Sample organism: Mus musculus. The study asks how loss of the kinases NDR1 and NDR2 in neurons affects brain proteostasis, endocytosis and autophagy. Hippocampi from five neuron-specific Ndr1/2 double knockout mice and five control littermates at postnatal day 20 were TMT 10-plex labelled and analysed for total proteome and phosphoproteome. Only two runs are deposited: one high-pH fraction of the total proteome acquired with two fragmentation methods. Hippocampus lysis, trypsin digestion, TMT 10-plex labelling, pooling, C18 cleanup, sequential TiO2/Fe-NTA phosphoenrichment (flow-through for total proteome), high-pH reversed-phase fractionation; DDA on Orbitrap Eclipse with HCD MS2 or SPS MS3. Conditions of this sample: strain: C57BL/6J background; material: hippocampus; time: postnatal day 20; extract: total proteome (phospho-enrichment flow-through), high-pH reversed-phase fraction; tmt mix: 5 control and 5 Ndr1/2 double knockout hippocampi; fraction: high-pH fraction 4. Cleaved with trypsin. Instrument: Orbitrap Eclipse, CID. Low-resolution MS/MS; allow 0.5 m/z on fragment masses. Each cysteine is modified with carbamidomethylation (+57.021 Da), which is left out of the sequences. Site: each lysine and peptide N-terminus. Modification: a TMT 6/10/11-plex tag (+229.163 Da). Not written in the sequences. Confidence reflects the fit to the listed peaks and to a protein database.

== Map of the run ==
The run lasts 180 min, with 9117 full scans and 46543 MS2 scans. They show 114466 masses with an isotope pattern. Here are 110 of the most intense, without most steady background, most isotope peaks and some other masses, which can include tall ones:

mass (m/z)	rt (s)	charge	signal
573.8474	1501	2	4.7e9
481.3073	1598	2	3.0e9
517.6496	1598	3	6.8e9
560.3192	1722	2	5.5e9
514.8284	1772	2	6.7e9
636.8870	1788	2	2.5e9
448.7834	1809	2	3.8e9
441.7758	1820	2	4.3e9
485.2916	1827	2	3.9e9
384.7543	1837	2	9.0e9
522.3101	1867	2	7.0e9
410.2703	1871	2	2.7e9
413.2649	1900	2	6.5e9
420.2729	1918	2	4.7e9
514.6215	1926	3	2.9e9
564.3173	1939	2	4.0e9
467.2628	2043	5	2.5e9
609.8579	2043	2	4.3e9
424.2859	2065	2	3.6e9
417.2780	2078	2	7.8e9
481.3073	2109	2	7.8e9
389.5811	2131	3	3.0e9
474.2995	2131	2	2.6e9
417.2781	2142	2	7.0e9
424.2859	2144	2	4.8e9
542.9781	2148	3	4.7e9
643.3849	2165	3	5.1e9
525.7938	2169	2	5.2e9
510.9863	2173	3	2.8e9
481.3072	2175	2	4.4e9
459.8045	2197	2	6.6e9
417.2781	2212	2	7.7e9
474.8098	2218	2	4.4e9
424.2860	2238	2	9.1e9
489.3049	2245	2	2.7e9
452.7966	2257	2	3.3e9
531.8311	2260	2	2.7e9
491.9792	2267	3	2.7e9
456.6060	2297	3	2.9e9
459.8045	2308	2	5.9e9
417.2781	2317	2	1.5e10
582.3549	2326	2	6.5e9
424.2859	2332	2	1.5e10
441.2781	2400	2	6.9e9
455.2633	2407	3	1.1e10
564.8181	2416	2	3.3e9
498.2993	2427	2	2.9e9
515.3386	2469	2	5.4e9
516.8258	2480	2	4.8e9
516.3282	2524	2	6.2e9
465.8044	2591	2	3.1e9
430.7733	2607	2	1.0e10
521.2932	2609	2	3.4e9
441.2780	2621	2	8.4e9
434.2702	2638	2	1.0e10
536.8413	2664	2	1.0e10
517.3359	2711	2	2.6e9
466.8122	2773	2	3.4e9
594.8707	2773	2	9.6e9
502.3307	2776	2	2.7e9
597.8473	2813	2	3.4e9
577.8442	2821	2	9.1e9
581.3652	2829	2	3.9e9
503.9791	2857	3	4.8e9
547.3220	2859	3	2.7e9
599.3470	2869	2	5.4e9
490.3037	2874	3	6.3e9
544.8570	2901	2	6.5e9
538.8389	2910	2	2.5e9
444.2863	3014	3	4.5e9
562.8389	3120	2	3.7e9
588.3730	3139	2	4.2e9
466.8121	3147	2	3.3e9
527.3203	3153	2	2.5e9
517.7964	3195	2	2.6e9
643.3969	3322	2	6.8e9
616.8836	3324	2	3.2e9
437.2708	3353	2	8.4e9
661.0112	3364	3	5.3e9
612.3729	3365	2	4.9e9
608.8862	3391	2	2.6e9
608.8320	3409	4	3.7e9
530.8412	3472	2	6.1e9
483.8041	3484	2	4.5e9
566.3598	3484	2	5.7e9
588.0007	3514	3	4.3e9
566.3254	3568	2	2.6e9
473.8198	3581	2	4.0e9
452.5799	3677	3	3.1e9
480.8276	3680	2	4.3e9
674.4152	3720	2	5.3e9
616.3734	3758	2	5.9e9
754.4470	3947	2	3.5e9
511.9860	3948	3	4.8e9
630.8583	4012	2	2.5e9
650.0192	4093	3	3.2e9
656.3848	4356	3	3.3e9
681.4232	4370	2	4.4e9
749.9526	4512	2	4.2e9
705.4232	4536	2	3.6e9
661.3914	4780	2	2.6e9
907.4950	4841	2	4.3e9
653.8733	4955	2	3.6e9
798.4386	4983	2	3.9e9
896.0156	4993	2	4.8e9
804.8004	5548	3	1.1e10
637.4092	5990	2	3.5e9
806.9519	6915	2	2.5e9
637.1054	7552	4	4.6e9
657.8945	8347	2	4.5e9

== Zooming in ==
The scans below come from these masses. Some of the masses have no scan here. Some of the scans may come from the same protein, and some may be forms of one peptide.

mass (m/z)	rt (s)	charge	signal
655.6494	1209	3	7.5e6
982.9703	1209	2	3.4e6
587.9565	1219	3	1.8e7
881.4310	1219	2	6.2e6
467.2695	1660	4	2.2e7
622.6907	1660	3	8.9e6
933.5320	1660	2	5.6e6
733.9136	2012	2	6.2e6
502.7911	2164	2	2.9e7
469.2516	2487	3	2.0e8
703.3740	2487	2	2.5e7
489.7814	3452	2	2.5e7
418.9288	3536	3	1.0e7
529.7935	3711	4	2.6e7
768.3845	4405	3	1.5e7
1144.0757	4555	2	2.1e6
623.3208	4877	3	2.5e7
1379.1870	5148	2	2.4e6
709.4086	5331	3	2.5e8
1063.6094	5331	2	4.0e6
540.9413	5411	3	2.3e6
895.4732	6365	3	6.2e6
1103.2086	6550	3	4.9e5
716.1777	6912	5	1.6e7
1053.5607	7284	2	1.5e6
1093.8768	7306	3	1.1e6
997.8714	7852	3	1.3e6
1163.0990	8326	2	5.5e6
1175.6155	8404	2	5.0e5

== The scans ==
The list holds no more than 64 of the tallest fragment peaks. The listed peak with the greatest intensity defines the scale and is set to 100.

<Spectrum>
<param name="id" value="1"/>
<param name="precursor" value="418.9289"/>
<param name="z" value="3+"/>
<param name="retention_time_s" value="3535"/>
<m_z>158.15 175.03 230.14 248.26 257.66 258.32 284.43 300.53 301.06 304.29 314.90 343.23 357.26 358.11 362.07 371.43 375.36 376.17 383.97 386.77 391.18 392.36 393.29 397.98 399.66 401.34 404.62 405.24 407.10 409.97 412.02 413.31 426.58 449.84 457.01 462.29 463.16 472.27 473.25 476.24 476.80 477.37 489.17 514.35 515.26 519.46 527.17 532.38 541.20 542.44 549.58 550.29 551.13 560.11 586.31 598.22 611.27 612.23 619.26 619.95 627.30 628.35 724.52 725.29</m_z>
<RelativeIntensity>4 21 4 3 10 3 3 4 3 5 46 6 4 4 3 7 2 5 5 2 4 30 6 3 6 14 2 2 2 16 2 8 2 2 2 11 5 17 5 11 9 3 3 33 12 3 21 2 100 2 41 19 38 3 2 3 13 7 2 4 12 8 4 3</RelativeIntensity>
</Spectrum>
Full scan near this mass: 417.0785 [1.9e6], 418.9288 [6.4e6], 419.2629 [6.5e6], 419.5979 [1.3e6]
Labelled peaks:
175.03,y1 +R
514.35,y4 +PLE
257.66,y4++
627.30,y5 +L
392.36,y6++ +R
343.23,b1 +I
472.27,b2 +E
314.90,b3++ +R
476.24,b6++ +LPL
541.20,b7++ +E
611.27,b3-NH3
473.25,b2 isotope
515.26,y4 isotope
Matches:
  IERLPLER: high

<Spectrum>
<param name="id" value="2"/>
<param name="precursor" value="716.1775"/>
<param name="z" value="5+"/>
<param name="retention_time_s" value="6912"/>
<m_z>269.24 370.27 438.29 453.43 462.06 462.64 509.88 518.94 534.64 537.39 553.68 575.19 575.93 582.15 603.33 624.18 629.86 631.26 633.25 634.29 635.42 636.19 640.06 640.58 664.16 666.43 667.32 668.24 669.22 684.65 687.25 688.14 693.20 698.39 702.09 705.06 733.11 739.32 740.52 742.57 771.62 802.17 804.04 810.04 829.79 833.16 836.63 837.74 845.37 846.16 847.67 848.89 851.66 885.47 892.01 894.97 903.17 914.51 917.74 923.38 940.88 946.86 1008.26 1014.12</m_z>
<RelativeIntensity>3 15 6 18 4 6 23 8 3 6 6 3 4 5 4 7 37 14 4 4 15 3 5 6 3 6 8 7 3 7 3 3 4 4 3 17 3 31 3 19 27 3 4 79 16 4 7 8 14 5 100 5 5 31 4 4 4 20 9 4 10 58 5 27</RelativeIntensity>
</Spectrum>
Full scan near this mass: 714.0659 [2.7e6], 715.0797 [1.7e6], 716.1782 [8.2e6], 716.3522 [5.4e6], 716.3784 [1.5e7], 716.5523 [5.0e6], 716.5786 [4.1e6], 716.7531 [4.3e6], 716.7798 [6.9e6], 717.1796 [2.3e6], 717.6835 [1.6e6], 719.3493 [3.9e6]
Labelled peaks: no assignments
Matches: unidentified

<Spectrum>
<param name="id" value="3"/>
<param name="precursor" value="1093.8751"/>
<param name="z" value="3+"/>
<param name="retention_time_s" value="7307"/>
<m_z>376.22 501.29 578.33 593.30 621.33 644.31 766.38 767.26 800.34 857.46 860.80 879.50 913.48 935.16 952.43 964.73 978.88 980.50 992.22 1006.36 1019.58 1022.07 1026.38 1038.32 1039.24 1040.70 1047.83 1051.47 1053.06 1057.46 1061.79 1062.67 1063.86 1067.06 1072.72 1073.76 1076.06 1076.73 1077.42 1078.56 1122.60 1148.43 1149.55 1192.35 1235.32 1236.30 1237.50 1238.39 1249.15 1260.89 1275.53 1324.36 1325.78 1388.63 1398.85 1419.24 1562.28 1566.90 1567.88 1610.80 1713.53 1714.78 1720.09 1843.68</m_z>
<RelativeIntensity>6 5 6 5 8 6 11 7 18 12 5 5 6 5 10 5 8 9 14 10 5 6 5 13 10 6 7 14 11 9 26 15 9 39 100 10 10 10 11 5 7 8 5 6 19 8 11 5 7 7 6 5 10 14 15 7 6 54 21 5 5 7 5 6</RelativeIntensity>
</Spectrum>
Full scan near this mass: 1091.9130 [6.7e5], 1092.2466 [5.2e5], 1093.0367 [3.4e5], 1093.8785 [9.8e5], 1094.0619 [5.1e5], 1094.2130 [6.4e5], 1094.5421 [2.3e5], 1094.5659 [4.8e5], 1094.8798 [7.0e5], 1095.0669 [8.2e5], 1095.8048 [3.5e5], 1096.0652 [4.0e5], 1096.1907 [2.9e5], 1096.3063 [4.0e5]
Labelled peaks:
376.22,y1 +K
766.38,y4 +AEW[Trp->Kynurenin]
879.50,y5 +I
980.50,y6 +T
1051.47,y7 +A
1122.60,y8 +A
1237.50,y9 +D
1038.32,y17++
644.31,b4
1019.58,b7 +NNM[Oxidation]
1022.07,b17++
767.26,y4 isotope
1238.39,y9 isotope
Matches:
  VDTVNNM[Oxidation]ADELINSGHSDAATIAEW[Trp->Kynurenin]K: low

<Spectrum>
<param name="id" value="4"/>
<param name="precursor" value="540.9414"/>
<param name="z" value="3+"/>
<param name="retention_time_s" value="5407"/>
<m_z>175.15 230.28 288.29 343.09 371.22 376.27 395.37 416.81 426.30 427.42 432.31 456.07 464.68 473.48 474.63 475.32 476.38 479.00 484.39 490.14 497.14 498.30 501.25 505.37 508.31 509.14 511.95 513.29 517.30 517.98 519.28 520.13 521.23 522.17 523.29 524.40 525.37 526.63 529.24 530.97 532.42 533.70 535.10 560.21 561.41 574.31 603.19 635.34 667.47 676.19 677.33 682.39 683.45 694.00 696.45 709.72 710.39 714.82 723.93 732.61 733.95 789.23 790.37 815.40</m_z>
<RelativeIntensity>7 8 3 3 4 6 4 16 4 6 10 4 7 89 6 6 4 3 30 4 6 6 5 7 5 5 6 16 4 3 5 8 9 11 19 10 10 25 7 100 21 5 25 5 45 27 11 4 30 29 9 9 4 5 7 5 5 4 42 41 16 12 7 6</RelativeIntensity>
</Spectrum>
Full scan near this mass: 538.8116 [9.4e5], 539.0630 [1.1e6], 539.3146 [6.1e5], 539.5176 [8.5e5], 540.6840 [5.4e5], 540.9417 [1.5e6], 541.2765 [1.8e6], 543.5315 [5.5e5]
Labelled peaks:
175.15,y1 +R
603.19,y4 +EWL
789.23,y5 +W
473.48,y6++ +R
530.97,y7++ +D
432.31,b1 +W[Oxidation]
561.41,b2 +E
676.19,b3 +D
416.81,b4++ +R
574.31,b6++ +WE
667.47,b7++ +W
723.93,b8++ +L
535.10,p-H2O+++
677.33,b3 isotope
790.37,y5 isotope
Matches:
  W[Oxidation]EDRWEWLR: fairly high

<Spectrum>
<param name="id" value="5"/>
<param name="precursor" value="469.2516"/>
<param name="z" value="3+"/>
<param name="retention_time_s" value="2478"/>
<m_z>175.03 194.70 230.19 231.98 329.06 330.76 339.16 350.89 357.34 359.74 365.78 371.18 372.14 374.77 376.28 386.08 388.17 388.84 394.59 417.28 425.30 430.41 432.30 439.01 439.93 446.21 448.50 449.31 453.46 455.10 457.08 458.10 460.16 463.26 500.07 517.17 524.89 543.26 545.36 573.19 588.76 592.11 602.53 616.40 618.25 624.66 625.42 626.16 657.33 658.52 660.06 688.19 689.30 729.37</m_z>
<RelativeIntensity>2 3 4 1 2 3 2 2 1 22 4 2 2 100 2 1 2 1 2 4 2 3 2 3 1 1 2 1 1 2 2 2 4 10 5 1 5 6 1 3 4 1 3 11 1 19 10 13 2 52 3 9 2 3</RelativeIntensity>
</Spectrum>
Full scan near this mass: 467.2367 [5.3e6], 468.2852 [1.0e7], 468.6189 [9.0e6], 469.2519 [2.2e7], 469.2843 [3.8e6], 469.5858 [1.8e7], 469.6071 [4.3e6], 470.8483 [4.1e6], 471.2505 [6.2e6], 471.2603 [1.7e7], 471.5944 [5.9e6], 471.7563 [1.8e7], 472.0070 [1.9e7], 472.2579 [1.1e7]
Labelled peaks:
175.03,y1 +R
194.70,y3++ +GR
374.77,y6++ +ACE
430.41,b2 +SL
543.26,b3 +L
658.52,b4 +D
729.37,b5 +A
616.40,b9++
371.18,y3-NH3
463.26,p-H2O+++
Matches:
  SLLDACEGRR: high

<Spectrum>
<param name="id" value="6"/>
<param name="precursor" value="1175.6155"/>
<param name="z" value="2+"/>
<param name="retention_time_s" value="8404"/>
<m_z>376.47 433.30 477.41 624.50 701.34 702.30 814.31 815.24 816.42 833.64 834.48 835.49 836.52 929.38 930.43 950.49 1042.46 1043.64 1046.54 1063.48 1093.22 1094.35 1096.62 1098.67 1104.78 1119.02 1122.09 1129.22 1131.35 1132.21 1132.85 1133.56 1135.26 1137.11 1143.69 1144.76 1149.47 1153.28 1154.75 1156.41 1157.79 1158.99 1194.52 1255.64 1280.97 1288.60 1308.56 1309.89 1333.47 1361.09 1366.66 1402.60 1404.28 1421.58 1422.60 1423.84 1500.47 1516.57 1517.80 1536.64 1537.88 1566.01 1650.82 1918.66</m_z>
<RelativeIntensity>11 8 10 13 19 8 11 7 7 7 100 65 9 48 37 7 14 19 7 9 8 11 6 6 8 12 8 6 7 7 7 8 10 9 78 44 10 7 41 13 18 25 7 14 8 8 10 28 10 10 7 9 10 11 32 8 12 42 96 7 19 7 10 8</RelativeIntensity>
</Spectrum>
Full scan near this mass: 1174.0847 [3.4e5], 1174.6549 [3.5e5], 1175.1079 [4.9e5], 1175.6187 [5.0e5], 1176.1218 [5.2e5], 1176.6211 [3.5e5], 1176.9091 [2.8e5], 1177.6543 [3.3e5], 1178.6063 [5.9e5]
Labelled peaks:
376.47,y1 +K
477.41,y2 +T
624.50,y3 +F
834.48,y5 +PL
1063.48,y7 +ND
1194.52,y8 +M
1308.56,y9 +N
1421.58,y10 +I
1536.64,y11 +D
701.34,b4
814.31,b5 +I
929.38,b6 +D
1042.46,b7 +I
1156.41,b8 +N
1516.57,b11 +MND
1046.54,y7-NH3
702.30,b4 isotope
815.24,b5 isotope
835.49,y5 isotope
Matches:
  DINEIDINMNDPLFTK: high

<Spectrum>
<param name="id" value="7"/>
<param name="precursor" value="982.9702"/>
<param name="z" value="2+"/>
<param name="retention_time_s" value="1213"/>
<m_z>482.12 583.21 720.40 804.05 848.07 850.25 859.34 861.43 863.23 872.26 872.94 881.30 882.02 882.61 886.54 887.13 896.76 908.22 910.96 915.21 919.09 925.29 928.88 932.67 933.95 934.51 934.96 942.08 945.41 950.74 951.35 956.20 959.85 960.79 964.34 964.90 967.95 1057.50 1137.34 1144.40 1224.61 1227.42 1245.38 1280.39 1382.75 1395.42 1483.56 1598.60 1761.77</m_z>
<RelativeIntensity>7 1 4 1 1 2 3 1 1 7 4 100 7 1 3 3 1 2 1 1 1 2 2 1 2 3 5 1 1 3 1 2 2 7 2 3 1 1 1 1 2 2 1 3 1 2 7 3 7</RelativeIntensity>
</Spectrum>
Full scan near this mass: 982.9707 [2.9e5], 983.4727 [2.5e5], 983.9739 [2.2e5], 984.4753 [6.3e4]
Labelled peaks:
720.40,y5
1224.61,y10
1483.56,y13 +TSA
1598.60,y14 +D
482.12,b2 +HD
1395.42,b12-H2O
Matches:
  HDTSASTQSTPAS[HexNAc]SR: very low
  HDTSASTQSTPASS[HexNAc]R: very low
Localization is not certain.

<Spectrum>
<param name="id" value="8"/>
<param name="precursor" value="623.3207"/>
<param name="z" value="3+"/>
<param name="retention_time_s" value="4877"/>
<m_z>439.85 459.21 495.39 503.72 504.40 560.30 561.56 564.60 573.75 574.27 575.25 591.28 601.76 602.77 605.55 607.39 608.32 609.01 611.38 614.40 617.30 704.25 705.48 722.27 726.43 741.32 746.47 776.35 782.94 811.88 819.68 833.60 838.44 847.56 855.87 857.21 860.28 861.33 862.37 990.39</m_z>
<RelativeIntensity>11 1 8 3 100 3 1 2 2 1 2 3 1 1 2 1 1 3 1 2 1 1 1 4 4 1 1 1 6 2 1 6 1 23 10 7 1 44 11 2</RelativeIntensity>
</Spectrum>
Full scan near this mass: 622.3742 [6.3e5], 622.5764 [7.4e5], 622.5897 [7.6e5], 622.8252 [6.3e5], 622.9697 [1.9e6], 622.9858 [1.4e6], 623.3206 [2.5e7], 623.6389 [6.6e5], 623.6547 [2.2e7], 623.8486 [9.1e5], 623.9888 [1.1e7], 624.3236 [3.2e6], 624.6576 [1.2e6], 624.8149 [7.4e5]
Labelled peaks:
575.25,y5
722.27,y6 +F
439.85,y7++ +R
504.40,y8++ +E
560.30,b4
861.33,b6 +WD
726.43,b11++
782.94,b12++ +L
847.56,b13++ +E
495.39,y8-H2O++ or b7++
862.37,b6 isotope
Matches:
  SAATWDERFSALER: high

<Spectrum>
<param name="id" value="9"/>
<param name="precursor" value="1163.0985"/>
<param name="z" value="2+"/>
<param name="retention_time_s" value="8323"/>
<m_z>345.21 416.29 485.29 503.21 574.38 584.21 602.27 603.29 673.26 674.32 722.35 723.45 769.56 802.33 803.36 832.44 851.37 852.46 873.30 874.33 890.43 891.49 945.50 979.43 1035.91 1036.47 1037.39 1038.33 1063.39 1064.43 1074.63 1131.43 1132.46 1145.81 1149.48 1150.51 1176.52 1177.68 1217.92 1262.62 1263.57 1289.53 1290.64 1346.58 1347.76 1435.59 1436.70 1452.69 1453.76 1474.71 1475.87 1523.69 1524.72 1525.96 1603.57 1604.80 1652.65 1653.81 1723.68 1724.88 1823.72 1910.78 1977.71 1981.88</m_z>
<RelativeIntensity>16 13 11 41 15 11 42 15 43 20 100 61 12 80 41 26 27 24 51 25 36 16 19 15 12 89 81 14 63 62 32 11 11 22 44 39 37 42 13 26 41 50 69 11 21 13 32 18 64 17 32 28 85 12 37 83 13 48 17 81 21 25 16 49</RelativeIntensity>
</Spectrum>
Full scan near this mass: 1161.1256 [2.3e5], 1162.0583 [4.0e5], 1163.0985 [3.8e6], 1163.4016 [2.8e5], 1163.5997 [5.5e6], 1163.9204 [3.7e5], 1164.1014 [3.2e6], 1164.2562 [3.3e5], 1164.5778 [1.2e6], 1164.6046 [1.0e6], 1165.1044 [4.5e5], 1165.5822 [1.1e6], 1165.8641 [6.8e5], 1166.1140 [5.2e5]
Labelled peaks:
722.35,y6
851.37,y7 +E
979.43,y8 +Q
1036.47,y9 +G
1149.48,y10 +L
1262.62,y11 +L
1452.69,y12 +W[Trp->Kynurenin]
1523.69,y13 +A
1652.65,y14 +E
1723.68,y15 +A
345.21,b1 +D
416.29,b2 +A
503.21,b3 +S
602.27,b4 +V
673.26,b5 +A
802.33,b6 +E
873.30,b7 +A
1063.39,b8 +W[Trp->Kynurenin]
1176.52,b9 +L
1289.53,b10 +L
1346.58,b11 +G
1474.71,b12 +Q
1131.43,y10-H2O
1132.46,y10-NH3
1435.59,y12-NH3
485.29,b3-H2O
584.21,b4-H2O
574.38,a4
603.29,b4 isotope
674.32,b5 isotope
723.45,y6 isotope
803.36,b6 isotope
874.33,b7 isotope
1150.51,y10 isotope
Matches:
  DASVAEAW[Trp->Kynurenin]LLGQEPYLSSR: fairly high

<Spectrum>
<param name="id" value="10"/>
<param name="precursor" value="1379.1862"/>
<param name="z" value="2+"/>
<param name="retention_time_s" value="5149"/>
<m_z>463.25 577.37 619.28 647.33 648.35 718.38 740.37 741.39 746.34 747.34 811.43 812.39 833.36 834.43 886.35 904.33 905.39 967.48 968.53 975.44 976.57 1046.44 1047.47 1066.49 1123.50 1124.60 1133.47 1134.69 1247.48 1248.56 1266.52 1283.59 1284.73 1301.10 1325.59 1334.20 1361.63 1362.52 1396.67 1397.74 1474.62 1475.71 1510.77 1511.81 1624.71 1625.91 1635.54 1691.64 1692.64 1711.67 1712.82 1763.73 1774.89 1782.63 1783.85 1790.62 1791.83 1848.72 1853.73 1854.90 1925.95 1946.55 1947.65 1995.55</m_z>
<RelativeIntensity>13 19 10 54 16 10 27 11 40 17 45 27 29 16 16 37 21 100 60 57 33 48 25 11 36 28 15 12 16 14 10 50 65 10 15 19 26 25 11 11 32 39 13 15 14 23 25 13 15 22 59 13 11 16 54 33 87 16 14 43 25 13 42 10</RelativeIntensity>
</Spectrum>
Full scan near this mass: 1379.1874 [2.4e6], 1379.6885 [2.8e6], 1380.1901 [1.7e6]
Labelled peaks:
463.25,y2 +SK
577.37,y3 +N
740.37,y4 +Y
811.43,y5 +A
967.48,y7 +GV
1066.49,y8 +V
1123.50,y9 +G
1283.59,y10 +C
1396.67,y11 +I
1510.77,y12 +N
1624.71,y13 +N
1711.67,y14 +S
647.33,b4
746.34,b5 +V
833.36,b6 +S
904.33,b7 +A
975.44,b8 +A
1046.44,b9 +A
1133.47,b10 +S
1247.48,b11 +N
1361.63,b12 +N
1474.62,b13 +I
1691.64,b15 +CG
1266.52,y10-NH3
886.35,b7-H2O
619.28,a4
718.38,a5
648.35,b4 isotope
741.39,y4 isotope
747.34,b5 isotope
812.39,y5 isotope
834.43,b6 isotope
905.39,b7 isotope
968.53,y7 isotope
976.57,b8 isotope
1047.47,b9 isotope
1124.60,y9 isotope
1248.56,b11 isotope
1362.52,b12 isotope
1397.74,y11 isotope
1692.64,b15 isotope
Matches:
  CAGEVSAAASNNICGVGVAYNSK: high

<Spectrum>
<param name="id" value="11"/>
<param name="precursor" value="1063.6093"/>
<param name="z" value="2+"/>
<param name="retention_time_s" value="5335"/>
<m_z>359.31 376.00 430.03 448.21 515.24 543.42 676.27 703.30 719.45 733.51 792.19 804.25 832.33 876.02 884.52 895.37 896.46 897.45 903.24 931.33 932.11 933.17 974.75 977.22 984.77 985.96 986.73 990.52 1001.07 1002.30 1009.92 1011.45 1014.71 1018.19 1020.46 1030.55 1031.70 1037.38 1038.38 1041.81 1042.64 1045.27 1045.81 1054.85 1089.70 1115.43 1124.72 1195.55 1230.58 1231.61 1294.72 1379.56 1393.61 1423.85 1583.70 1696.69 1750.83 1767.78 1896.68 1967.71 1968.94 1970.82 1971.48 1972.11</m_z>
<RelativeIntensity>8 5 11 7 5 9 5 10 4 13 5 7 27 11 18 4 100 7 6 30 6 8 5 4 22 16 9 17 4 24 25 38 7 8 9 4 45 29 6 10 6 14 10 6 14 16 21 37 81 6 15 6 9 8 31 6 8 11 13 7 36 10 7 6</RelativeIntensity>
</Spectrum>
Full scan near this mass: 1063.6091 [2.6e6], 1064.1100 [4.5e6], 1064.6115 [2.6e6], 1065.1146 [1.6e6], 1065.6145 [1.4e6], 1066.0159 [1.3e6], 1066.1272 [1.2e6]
Labelled peaks:
376.00,y1 +K
733.51,y2 +K
896.46,y3 +Y
1011.45,y4 +D
1124.72,y5 +L
1195.55,y6 +A
1294.72,y7 +V
1423.85,y8 +E
1583.70,y9 +C
792.19,y9++
1696.69,y10 +I
1767.78,y11 +A
884.52,y11++
430.03,b2 +EA
543.42,b3 +I
703.30,b4 +C
832.33,b5 +E
931.33,b6 +V
1002.30,b7 +A
1115.43,b8 +L
1230.58,b9 +D
1393.61,b10 +Y
1750.83,b11 +K
515.24,a3
804.25,a5
903.24,a6
897.45,y3 isotope
1231.61,b9 isotope
Matches:
  EAICEVALDYKK: high

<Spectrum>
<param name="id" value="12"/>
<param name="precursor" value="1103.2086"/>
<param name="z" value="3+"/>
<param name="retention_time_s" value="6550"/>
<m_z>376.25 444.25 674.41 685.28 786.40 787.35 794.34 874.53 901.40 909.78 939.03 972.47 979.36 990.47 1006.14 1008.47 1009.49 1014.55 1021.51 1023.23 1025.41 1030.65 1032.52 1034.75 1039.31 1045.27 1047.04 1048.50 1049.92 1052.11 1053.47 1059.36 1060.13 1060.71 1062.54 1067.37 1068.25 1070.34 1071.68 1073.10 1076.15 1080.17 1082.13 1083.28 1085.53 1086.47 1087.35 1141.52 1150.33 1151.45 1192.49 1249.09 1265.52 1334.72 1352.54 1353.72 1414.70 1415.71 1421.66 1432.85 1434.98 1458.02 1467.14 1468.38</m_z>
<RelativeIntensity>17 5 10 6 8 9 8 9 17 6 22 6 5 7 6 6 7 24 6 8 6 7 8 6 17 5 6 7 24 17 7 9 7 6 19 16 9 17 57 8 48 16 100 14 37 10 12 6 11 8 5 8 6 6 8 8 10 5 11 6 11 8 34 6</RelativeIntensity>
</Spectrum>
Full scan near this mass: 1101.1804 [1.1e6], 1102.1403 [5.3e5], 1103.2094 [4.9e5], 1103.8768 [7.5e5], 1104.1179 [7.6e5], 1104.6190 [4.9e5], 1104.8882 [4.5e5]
Labelled peaks:
376.25,y1 +K
794.34,y4 +AEW[Dioxidation]
1008.47,y6 +TI
1265.52,y9 +DAA
1352.54,y10 +S
874.53,y14++
1052.11,y17++ +ELI
1432.85,y24++
444.25,b2 +VD
1467.14,b25++
990.47,y6-H2O
1141.52,b20-H2O++
1062.54,y7-NH3 or a8
1249.09,b22-NH3++ or b22-H2O++
1353.72,y10 isotope
Matches:
  VDTVNNM[Oxidation]ADELINSGHSDAATIAEW[Dioxidation]K: very low

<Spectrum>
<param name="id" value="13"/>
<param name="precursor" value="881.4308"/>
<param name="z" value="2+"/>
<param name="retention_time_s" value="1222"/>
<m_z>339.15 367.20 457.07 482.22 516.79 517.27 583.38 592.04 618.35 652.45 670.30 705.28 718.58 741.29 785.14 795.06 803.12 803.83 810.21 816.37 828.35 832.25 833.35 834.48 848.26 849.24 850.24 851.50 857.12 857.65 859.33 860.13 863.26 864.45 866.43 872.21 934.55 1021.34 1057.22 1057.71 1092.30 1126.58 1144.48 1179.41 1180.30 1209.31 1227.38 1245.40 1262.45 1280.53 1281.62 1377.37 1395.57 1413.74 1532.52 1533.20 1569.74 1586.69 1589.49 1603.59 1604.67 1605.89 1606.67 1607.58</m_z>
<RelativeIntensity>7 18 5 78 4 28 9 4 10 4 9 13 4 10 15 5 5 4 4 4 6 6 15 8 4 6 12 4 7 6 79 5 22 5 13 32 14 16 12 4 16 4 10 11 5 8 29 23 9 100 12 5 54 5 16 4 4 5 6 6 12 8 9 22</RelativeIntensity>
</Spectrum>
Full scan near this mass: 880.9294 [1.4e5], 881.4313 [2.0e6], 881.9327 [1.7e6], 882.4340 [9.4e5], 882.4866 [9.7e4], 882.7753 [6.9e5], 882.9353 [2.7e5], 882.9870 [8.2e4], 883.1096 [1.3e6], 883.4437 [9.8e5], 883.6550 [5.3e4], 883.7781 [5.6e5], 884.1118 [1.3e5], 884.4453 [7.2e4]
Labelled peaks:
517.27,y5
618.35,y6 +T
705.28,y7 +S
833.35,y8 +Q
934.55,y9 +T
1021.34,y10 +S
1092.30,y11 +A
1179.41,y12 +S
1280.53,y13 +T
1395.57,y14 +D
367.20,b1 +H
482.22,b2 +D
583.38,b3 +T
670.30,b4 +S
741.29,b5 +A
828.35,b6 +S
1057.22,b8 +TQ
1144.48,b9 +S
1245.40,b10 +T
1413.74,b12 +PA
816.37,y8-NH3
1262.45,y13-H2O
652.45,b4-H2O
810.21,b6-H2O
1126.58,b9-H2O
1227.38,b10-H2O
1569.74,b14-H2O
339.15,a1
872.21,p-H2O++
834.48,y8 isotope
1180.30,y12 isotope
1281.62,y13 isotope
Matches:
  HDTSASTQSTPASSR: high

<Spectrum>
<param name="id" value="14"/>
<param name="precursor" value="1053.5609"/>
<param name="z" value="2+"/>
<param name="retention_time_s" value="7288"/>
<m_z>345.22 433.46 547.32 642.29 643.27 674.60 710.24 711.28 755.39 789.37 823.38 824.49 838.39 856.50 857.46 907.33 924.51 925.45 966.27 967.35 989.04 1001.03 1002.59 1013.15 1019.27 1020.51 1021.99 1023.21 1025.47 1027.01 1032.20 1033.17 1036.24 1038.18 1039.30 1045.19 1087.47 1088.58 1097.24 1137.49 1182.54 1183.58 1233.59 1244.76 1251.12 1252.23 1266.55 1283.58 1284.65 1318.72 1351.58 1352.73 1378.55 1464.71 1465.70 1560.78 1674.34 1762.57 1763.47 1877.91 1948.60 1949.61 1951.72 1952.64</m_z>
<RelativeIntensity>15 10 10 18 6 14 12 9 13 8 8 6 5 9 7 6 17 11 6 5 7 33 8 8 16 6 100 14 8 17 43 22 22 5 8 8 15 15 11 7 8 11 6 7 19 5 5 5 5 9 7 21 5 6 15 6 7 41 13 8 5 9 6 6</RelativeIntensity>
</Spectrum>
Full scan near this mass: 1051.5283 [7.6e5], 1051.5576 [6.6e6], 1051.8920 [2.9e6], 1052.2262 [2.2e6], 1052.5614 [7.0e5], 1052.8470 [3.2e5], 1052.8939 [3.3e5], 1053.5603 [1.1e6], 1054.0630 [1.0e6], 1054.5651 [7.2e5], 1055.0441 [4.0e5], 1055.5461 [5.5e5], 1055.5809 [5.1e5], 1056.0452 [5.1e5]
Labelled peaks:
433.46,y2 +GK
547.32,y3 +N
710.24,y4 +Y
823.38,y5 +L
924.51,y6 +T
1087.47,y7 +Y
1351.58,y9 +TY
1464.71,y10 +L
345.22,b1 +D
642.29,b4 +PAE
755.39,b5 +L
856.50,b6 +T
1019.27,b7 +Y
1182.54,b8 +Y
1283.58,b9 +T
1233.59,y8-NH3
838.39,b6-H2O
1266.55,b9-NH3
1378.55,b10-H2O
643.27,b4 isotope
925.45,y6 isotope
Matches:
  DPAELTYYTLYNGK: high

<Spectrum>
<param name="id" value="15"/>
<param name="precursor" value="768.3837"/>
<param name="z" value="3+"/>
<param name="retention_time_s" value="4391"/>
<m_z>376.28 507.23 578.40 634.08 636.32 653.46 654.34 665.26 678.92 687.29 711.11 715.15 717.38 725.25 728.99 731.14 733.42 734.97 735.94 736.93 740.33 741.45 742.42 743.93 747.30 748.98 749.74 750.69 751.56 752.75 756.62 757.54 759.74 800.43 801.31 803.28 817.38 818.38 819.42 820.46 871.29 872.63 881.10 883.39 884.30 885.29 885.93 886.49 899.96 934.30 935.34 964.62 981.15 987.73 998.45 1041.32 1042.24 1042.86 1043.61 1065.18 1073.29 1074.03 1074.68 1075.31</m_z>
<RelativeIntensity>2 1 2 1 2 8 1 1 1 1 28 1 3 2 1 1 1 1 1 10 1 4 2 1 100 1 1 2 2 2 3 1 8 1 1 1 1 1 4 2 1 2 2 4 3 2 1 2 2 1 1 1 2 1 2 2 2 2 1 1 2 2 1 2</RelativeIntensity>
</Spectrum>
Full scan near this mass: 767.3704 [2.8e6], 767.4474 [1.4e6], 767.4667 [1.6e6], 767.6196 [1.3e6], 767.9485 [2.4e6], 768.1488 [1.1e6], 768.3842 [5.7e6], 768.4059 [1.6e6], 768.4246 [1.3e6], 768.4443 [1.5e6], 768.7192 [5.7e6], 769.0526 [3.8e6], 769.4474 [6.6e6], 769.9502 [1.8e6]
Labelled peaks: no assignments
Matches: unidentified

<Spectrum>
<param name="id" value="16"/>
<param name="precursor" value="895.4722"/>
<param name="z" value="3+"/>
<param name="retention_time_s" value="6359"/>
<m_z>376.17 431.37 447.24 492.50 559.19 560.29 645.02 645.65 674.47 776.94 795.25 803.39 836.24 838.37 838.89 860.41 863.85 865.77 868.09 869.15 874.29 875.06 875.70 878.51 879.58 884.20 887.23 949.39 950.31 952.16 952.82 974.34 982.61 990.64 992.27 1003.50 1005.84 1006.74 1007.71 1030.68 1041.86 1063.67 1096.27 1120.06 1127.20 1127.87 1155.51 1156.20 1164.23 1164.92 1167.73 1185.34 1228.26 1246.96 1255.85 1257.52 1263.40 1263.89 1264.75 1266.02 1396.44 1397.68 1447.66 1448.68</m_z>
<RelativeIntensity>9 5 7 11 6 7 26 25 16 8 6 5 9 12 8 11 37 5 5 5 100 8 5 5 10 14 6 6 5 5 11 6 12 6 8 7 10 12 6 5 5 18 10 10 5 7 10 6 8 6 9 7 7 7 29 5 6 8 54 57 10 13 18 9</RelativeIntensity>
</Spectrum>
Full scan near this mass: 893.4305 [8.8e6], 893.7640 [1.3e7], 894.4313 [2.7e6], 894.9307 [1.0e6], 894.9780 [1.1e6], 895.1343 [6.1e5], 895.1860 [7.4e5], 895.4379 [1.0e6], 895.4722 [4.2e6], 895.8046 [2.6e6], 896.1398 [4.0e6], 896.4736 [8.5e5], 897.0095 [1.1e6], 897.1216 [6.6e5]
Labelled peaks:
376.17,y1 +K
447.24,y2 +A
560.29,y3 +L
674.47,y4 +N
803.39,y5 +E
1003.50,y7 +SI
645.02,y9++ +RE
1063.67,y16++
559.19,b4
836.24,b6 +YN
949.39,b7 +I
1096.27,b8 +F
1396.44,b11 +AND
776.94,b12++ +R
1005.84,b16++
1155.51,b19++ +NLA
1263.40,b10-H2O
Matches:
  SNGAYNIFANDRESIENLAK: high

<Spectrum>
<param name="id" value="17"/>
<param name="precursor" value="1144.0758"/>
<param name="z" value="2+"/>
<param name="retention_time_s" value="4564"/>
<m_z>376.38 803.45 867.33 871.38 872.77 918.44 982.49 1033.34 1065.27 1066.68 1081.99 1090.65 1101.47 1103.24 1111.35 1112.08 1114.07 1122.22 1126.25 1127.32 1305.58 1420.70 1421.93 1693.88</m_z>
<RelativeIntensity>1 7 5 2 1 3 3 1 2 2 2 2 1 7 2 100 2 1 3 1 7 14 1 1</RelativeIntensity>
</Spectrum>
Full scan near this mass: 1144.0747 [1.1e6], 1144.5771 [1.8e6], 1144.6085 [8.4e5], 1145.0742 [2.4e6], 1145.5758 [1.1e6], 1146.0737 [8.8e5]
Labelled peaks:
376.38,y1 +K
867.33,y6
982.49,y7 +D
1305.58,b9
1420.70,b10 +D
1693.88,b13 +MAA
Matches:
  LAEQAERYDDMAAAM[Oxidation]K: low
  LAEQAERYDDMASAMK: very low
  LAEQAERYDDM[Oxidation]AAAMK: very low

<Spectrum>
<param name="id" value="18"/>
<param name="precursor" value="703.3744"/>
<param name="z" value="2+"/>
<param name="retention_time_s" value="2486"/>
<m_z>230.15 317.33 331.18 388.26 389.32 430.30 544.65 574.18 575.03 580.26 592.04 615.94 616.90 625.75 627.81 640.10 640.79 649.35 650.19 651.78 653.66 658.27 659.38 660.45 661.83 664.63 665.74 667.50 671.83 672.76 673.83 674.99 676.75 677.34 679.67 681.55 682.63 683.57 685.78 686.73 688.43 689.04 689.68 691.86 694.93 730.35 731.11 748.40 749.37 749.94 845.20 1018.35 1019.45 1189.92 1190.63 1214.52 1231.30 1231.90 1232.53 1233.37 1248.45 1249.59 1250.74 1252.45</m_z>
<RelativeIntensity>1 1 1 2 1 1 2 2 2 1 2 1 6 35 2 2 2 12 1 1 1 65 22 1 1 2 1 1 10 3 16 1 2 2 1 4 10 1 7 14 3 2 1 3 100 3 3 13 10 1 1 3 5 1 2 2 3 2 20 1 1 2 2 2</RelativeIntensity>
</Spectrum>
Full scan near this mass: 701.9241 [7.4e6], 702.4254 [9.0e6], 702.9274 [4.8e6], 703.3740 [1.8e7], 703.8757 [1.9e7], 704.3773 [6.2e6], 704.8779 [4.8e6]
Labelled peaks:
677.34,y5
748.40,y6 +A
658.27,b4
1018.35,b7 +ACE
1231.30,b9 +GR
730.35,y6-H2O
731.11,y6-NH3
659.38,b4 isotope
Matches:
  SLLDACEGRR: high

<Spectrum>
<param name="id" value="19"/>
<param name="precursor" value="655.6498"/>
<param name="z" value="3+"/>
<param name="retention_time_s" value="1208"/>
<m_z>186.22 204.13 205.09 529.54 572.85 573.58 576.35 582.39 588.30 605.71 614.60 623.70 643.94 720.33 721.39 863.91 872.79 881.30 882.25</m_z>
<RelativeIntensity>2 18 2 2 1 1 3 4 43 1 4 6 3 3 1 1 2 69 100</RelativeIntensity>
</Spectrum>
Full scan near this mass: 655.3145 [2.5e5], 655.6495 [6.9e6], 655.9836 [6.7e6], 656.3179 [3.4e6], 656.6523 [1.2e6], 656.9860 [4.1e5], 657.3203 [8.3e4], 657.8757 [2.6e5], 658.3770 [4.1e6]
Labelled peaks:
720.33,y5
529.54,b8++
623.70,b10++ +ST
721.39,y5 isotope
Matches:
  HDTSASTQSTPAS[HexNAc]SR: very low
  HDTSASTQSTPASS[HexNAc]R: very low
Localization is not certain.

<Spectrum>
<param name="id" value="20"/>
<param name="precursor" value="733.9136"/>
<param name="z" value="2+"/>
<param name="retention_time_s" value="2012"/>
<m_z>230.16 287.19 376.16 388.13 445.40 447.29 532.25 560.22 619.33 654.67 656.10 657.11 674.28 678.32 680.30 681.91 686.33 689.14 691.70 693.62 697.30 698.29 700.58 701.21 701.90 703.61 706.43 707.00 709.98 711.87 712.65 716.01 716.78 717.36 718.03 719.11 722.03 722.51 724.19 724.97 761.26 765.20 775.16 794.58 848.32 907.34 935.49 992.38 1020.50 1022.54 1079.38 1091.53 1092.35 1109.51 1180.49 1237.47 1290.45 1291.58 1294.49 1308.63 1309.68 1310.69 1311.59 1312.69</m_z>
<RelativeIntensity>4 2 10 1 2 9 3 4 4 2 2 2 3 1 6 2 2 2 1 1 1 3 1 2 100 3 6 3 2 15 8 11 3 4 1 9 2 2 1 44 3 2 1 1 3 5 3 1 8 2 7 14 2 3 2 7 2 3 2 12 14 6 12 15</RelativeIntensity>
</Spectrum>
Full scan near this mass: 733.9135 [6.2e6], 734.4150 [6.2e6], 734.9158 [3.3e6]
Labelled peaks:
376.16,y1 +K
447.29,y2 +A
560.22,y3 +L
674.28,y4 +N
761.26,y5 +S
848.32,y6 +S
935.49,y7 +S
1022.54,y8 +S
1079.38,y9 +G
532.25,b4
619.33,b5 +S
706.43,b6 +S
907.34,b8 +SN
1020.50,b9 +L
1091.53,b10 +A
724.97,p-H2O++
1092.35,b10 isotope
Matches:
  GTGSSSSNLAK: high

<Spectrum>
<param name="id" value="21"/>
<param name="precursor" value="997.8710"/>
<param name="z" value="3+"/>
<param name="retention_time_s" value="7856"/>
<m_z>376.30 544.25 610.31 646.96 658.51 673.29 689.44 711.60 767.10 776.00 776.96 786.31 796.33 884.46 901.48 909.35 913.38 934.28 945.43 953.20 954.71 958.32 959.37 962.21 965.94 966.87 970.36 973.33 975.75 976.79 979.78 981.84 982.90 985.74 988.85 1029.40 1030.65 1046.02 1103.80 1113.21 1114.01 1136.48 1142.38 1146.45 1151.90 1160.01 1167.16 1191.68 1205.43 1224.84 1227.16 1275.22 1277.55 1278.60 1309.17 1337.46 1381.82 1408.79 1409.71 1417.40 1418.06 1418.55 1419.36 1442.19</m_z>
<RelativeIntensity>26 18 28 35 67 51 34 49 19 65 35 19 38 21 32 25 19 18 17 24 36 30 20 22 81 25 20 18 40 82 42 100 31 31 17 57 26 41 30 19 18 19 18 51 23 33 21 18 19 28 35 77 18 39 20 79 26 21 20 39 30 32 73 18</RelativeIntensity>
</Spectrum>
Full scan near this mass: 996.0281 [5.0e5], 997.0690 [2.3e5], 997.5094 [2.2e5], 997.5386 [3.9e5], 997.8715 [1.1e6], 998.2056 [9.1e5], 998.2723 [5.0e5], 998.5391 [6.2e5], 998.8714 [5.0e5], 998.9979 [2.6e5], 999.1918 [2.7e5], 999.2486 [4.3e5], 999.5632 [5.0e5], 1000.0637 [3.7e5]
Labelled peaks:
376.30,y1 +K
610.31,y3 +AY
796.33,y5 +SV
909.35,y6 +L
1136.48,y8 +NL
646.96,y9++ +R
711.60,y10++ +E
776.00,y11++ +E
981.84,y15++
1046.02,y16++ +E
1103.80,y17++ +N[Deamidated]
1160.01,y18++ +L
1224.84,y19++ +E
1275.22,y20++ +T
544.25,b3 +NVT
673.29,b4 +E
901.48,b6 +LN[Deamidated]
1030.65,b7 +E
985.74,b15++
1142.38,b18++ +LLS
1191.68,b19++ +V
1227.16,b20++ +A
1309.17,b21++ +Y
767.10,y11-H2O++
884.46,b6-NH3
786.31,b5 or b12++
Matches:
  NVTELN[Deamidated]EPLSNEERNLLSVAYK: fairly high
  NVTELNEPLSN[Deamidated]EERNLLSVAYK: very low
Localization is not certain.

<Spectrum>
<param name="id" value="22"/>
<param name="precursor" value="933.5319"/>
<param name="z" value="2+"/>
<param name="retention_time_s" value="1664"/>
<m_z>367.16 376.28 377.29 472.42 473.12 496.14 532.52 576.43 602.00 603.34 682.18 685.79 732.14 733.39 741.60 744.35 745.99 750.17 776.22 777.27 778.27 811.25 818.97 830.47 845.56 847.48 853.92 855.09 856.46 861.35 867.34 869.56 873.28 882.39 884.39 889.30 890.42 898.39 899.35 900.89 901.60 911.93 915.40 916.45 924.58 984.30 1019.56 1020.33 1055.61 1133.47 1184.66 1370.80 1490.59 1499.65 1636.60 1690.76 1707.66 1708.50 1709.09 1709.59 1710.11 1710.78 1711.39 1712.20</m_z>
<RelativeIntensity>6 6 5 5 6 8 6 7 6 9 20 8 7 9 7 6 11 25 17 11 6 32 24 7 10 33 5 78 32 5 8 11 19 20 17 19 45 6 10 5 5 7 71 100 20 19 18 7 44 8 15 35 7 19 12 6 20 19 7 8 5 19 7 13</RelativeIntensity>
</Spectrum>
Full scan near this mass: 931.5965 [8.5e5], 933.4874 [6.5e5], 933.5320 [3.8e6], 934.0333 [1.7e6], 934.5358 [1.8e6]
Labelled peaks:
376.28,y1 +K
733.39,y2 +K
847.48,y3 +N
984.30,y4 +H
1055.61,y5 +A
1184.66,y6 +E
1370.80,y7 +W
685.79,y7++
1499.65,y8 +E
367.16,b1 +H
496.14,b2 +E
682.18,b3 +W
811.25,b4 +E
882.39,b5 +A
1019.56,b6 +H
1133.47,b7 +N
1490.59,b8 +K
745.99,b8++
830.47,y3-NH3
924.58,p-H2O++
Matches:
  HEWEAHNKK: high

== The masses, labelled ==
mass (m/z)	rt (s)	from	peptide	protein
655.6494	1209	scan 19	HDTSASTQSTPAS[HexNAc]SR (only a guess)	Sptbn1, if the peptide is right
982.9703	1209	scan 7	HDTSASTQSTPAS[HexNAc]SR (only a guess)	Sptbn1, if the peptide is right
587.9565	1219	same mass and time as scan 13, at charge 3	HDTSASTQSTPASSR	Sptbn1
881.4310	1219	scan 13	HDTSASTQSTPASSR	Sptbn1
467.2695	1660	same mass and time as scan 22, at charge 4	HEWEAHNKK	Sptbn1
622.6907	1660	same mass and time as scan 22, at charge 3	HEWEAHNKK	Sptbn1
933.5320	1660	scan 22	HEWEAHNKK	Sptbn1
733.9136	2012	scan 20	GTGSSSSNLAK	RIKEN cDNA D430041D05 gene (A0A2R8VKG2)
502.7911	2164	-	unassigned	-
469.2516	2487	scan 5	SLLDACEGRR	Sptbn1
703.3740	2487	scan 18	SLLDACEGRR	Sptbn1
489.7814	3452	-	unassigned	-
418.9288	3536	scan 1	IERLPLER	Nid1
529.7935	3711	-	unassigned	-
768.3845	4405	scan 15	unassigned	-
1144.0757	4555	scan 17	LAEQAERYDDMAAAM[Oxidation]K (only a guess)	Ywhag (or a close relative), if the peptide is right
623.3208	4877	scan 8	SAATWDERFSALER	Sptbn1
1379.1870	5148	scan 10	CAGEVSAAASNNICGVGVAYNSK	Pcsk2
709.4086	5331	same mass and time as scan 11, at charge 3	EAICEVALDYKK	Sptbn1
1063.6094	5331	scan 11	EAICEVALDYKK	Sptbn1
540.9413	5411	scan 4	W[Oxidation]EDRWEWLR	Sptbn1
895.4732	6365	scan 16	SNGAYNIFANDRESIENLAK	Nid1
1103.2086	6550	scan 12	VDTVNNM[Oxidation]ADELINSGHSDAATIAEW[Dioxidation]K (only a guess)	Sptbn1, if the peptide is right
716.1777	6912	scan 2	unassigned	-
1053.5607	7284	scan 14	DPAELTYYTLYNGK	RIKEN cDNA D430041D05 gene (A0A2R8VKG2)
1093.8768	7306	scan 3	VDTVNNM[Oxidation]ADELINSGHSDAATIAEW[Trp->Kynurenin]K (only a guess)	Sptbn1, if the peptide is right
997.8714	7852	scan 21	NVTELN[Deamidated]EPLSNEERNLLSVAYK (site uncertain)	Ywhag
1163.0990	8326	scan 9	DASVAEAW[Trp->Kynurenin]LLGQEPYLSSR	Sptbn1
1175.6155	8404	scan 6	DINEIDINMNDPLFTK	Pcsk2

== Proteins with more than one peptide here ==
- Scans 1 and 16: 2 peptides of Nidogen-1 (Nid1, P10493). These scans cover residues 232-251 and 952-959 of its 1245 residues.
- Scans 4, 5, 8, 9, 11, 13, 18 and 22: 7 peptides of Spectrin beta chain, non-erythrocytic 1 (Sptbn1, Q62261). These scans cover residues 1895-1904, 2006-2014, 2025-2043, 2065-2078, 2207-2215, 2258-2269 and 2310-2324 of its 2363 residues. Scans 3, 7, 12 and 19 may belong here too.
- Scans 6 and 10: 2 peptides of Neuroendocrine convertase 2 (Pcsk2, P21661). These scans cover residues 112-127 and 211-233 of its 637 residues.
- Scans 14 and 20: 2 peptides of RIKEN cDNA D430041D05 gene (D430041D05Rik, A0A2R8VKG2). These scans cover residues 918-928 and 1376-1389 of its 2099 residues.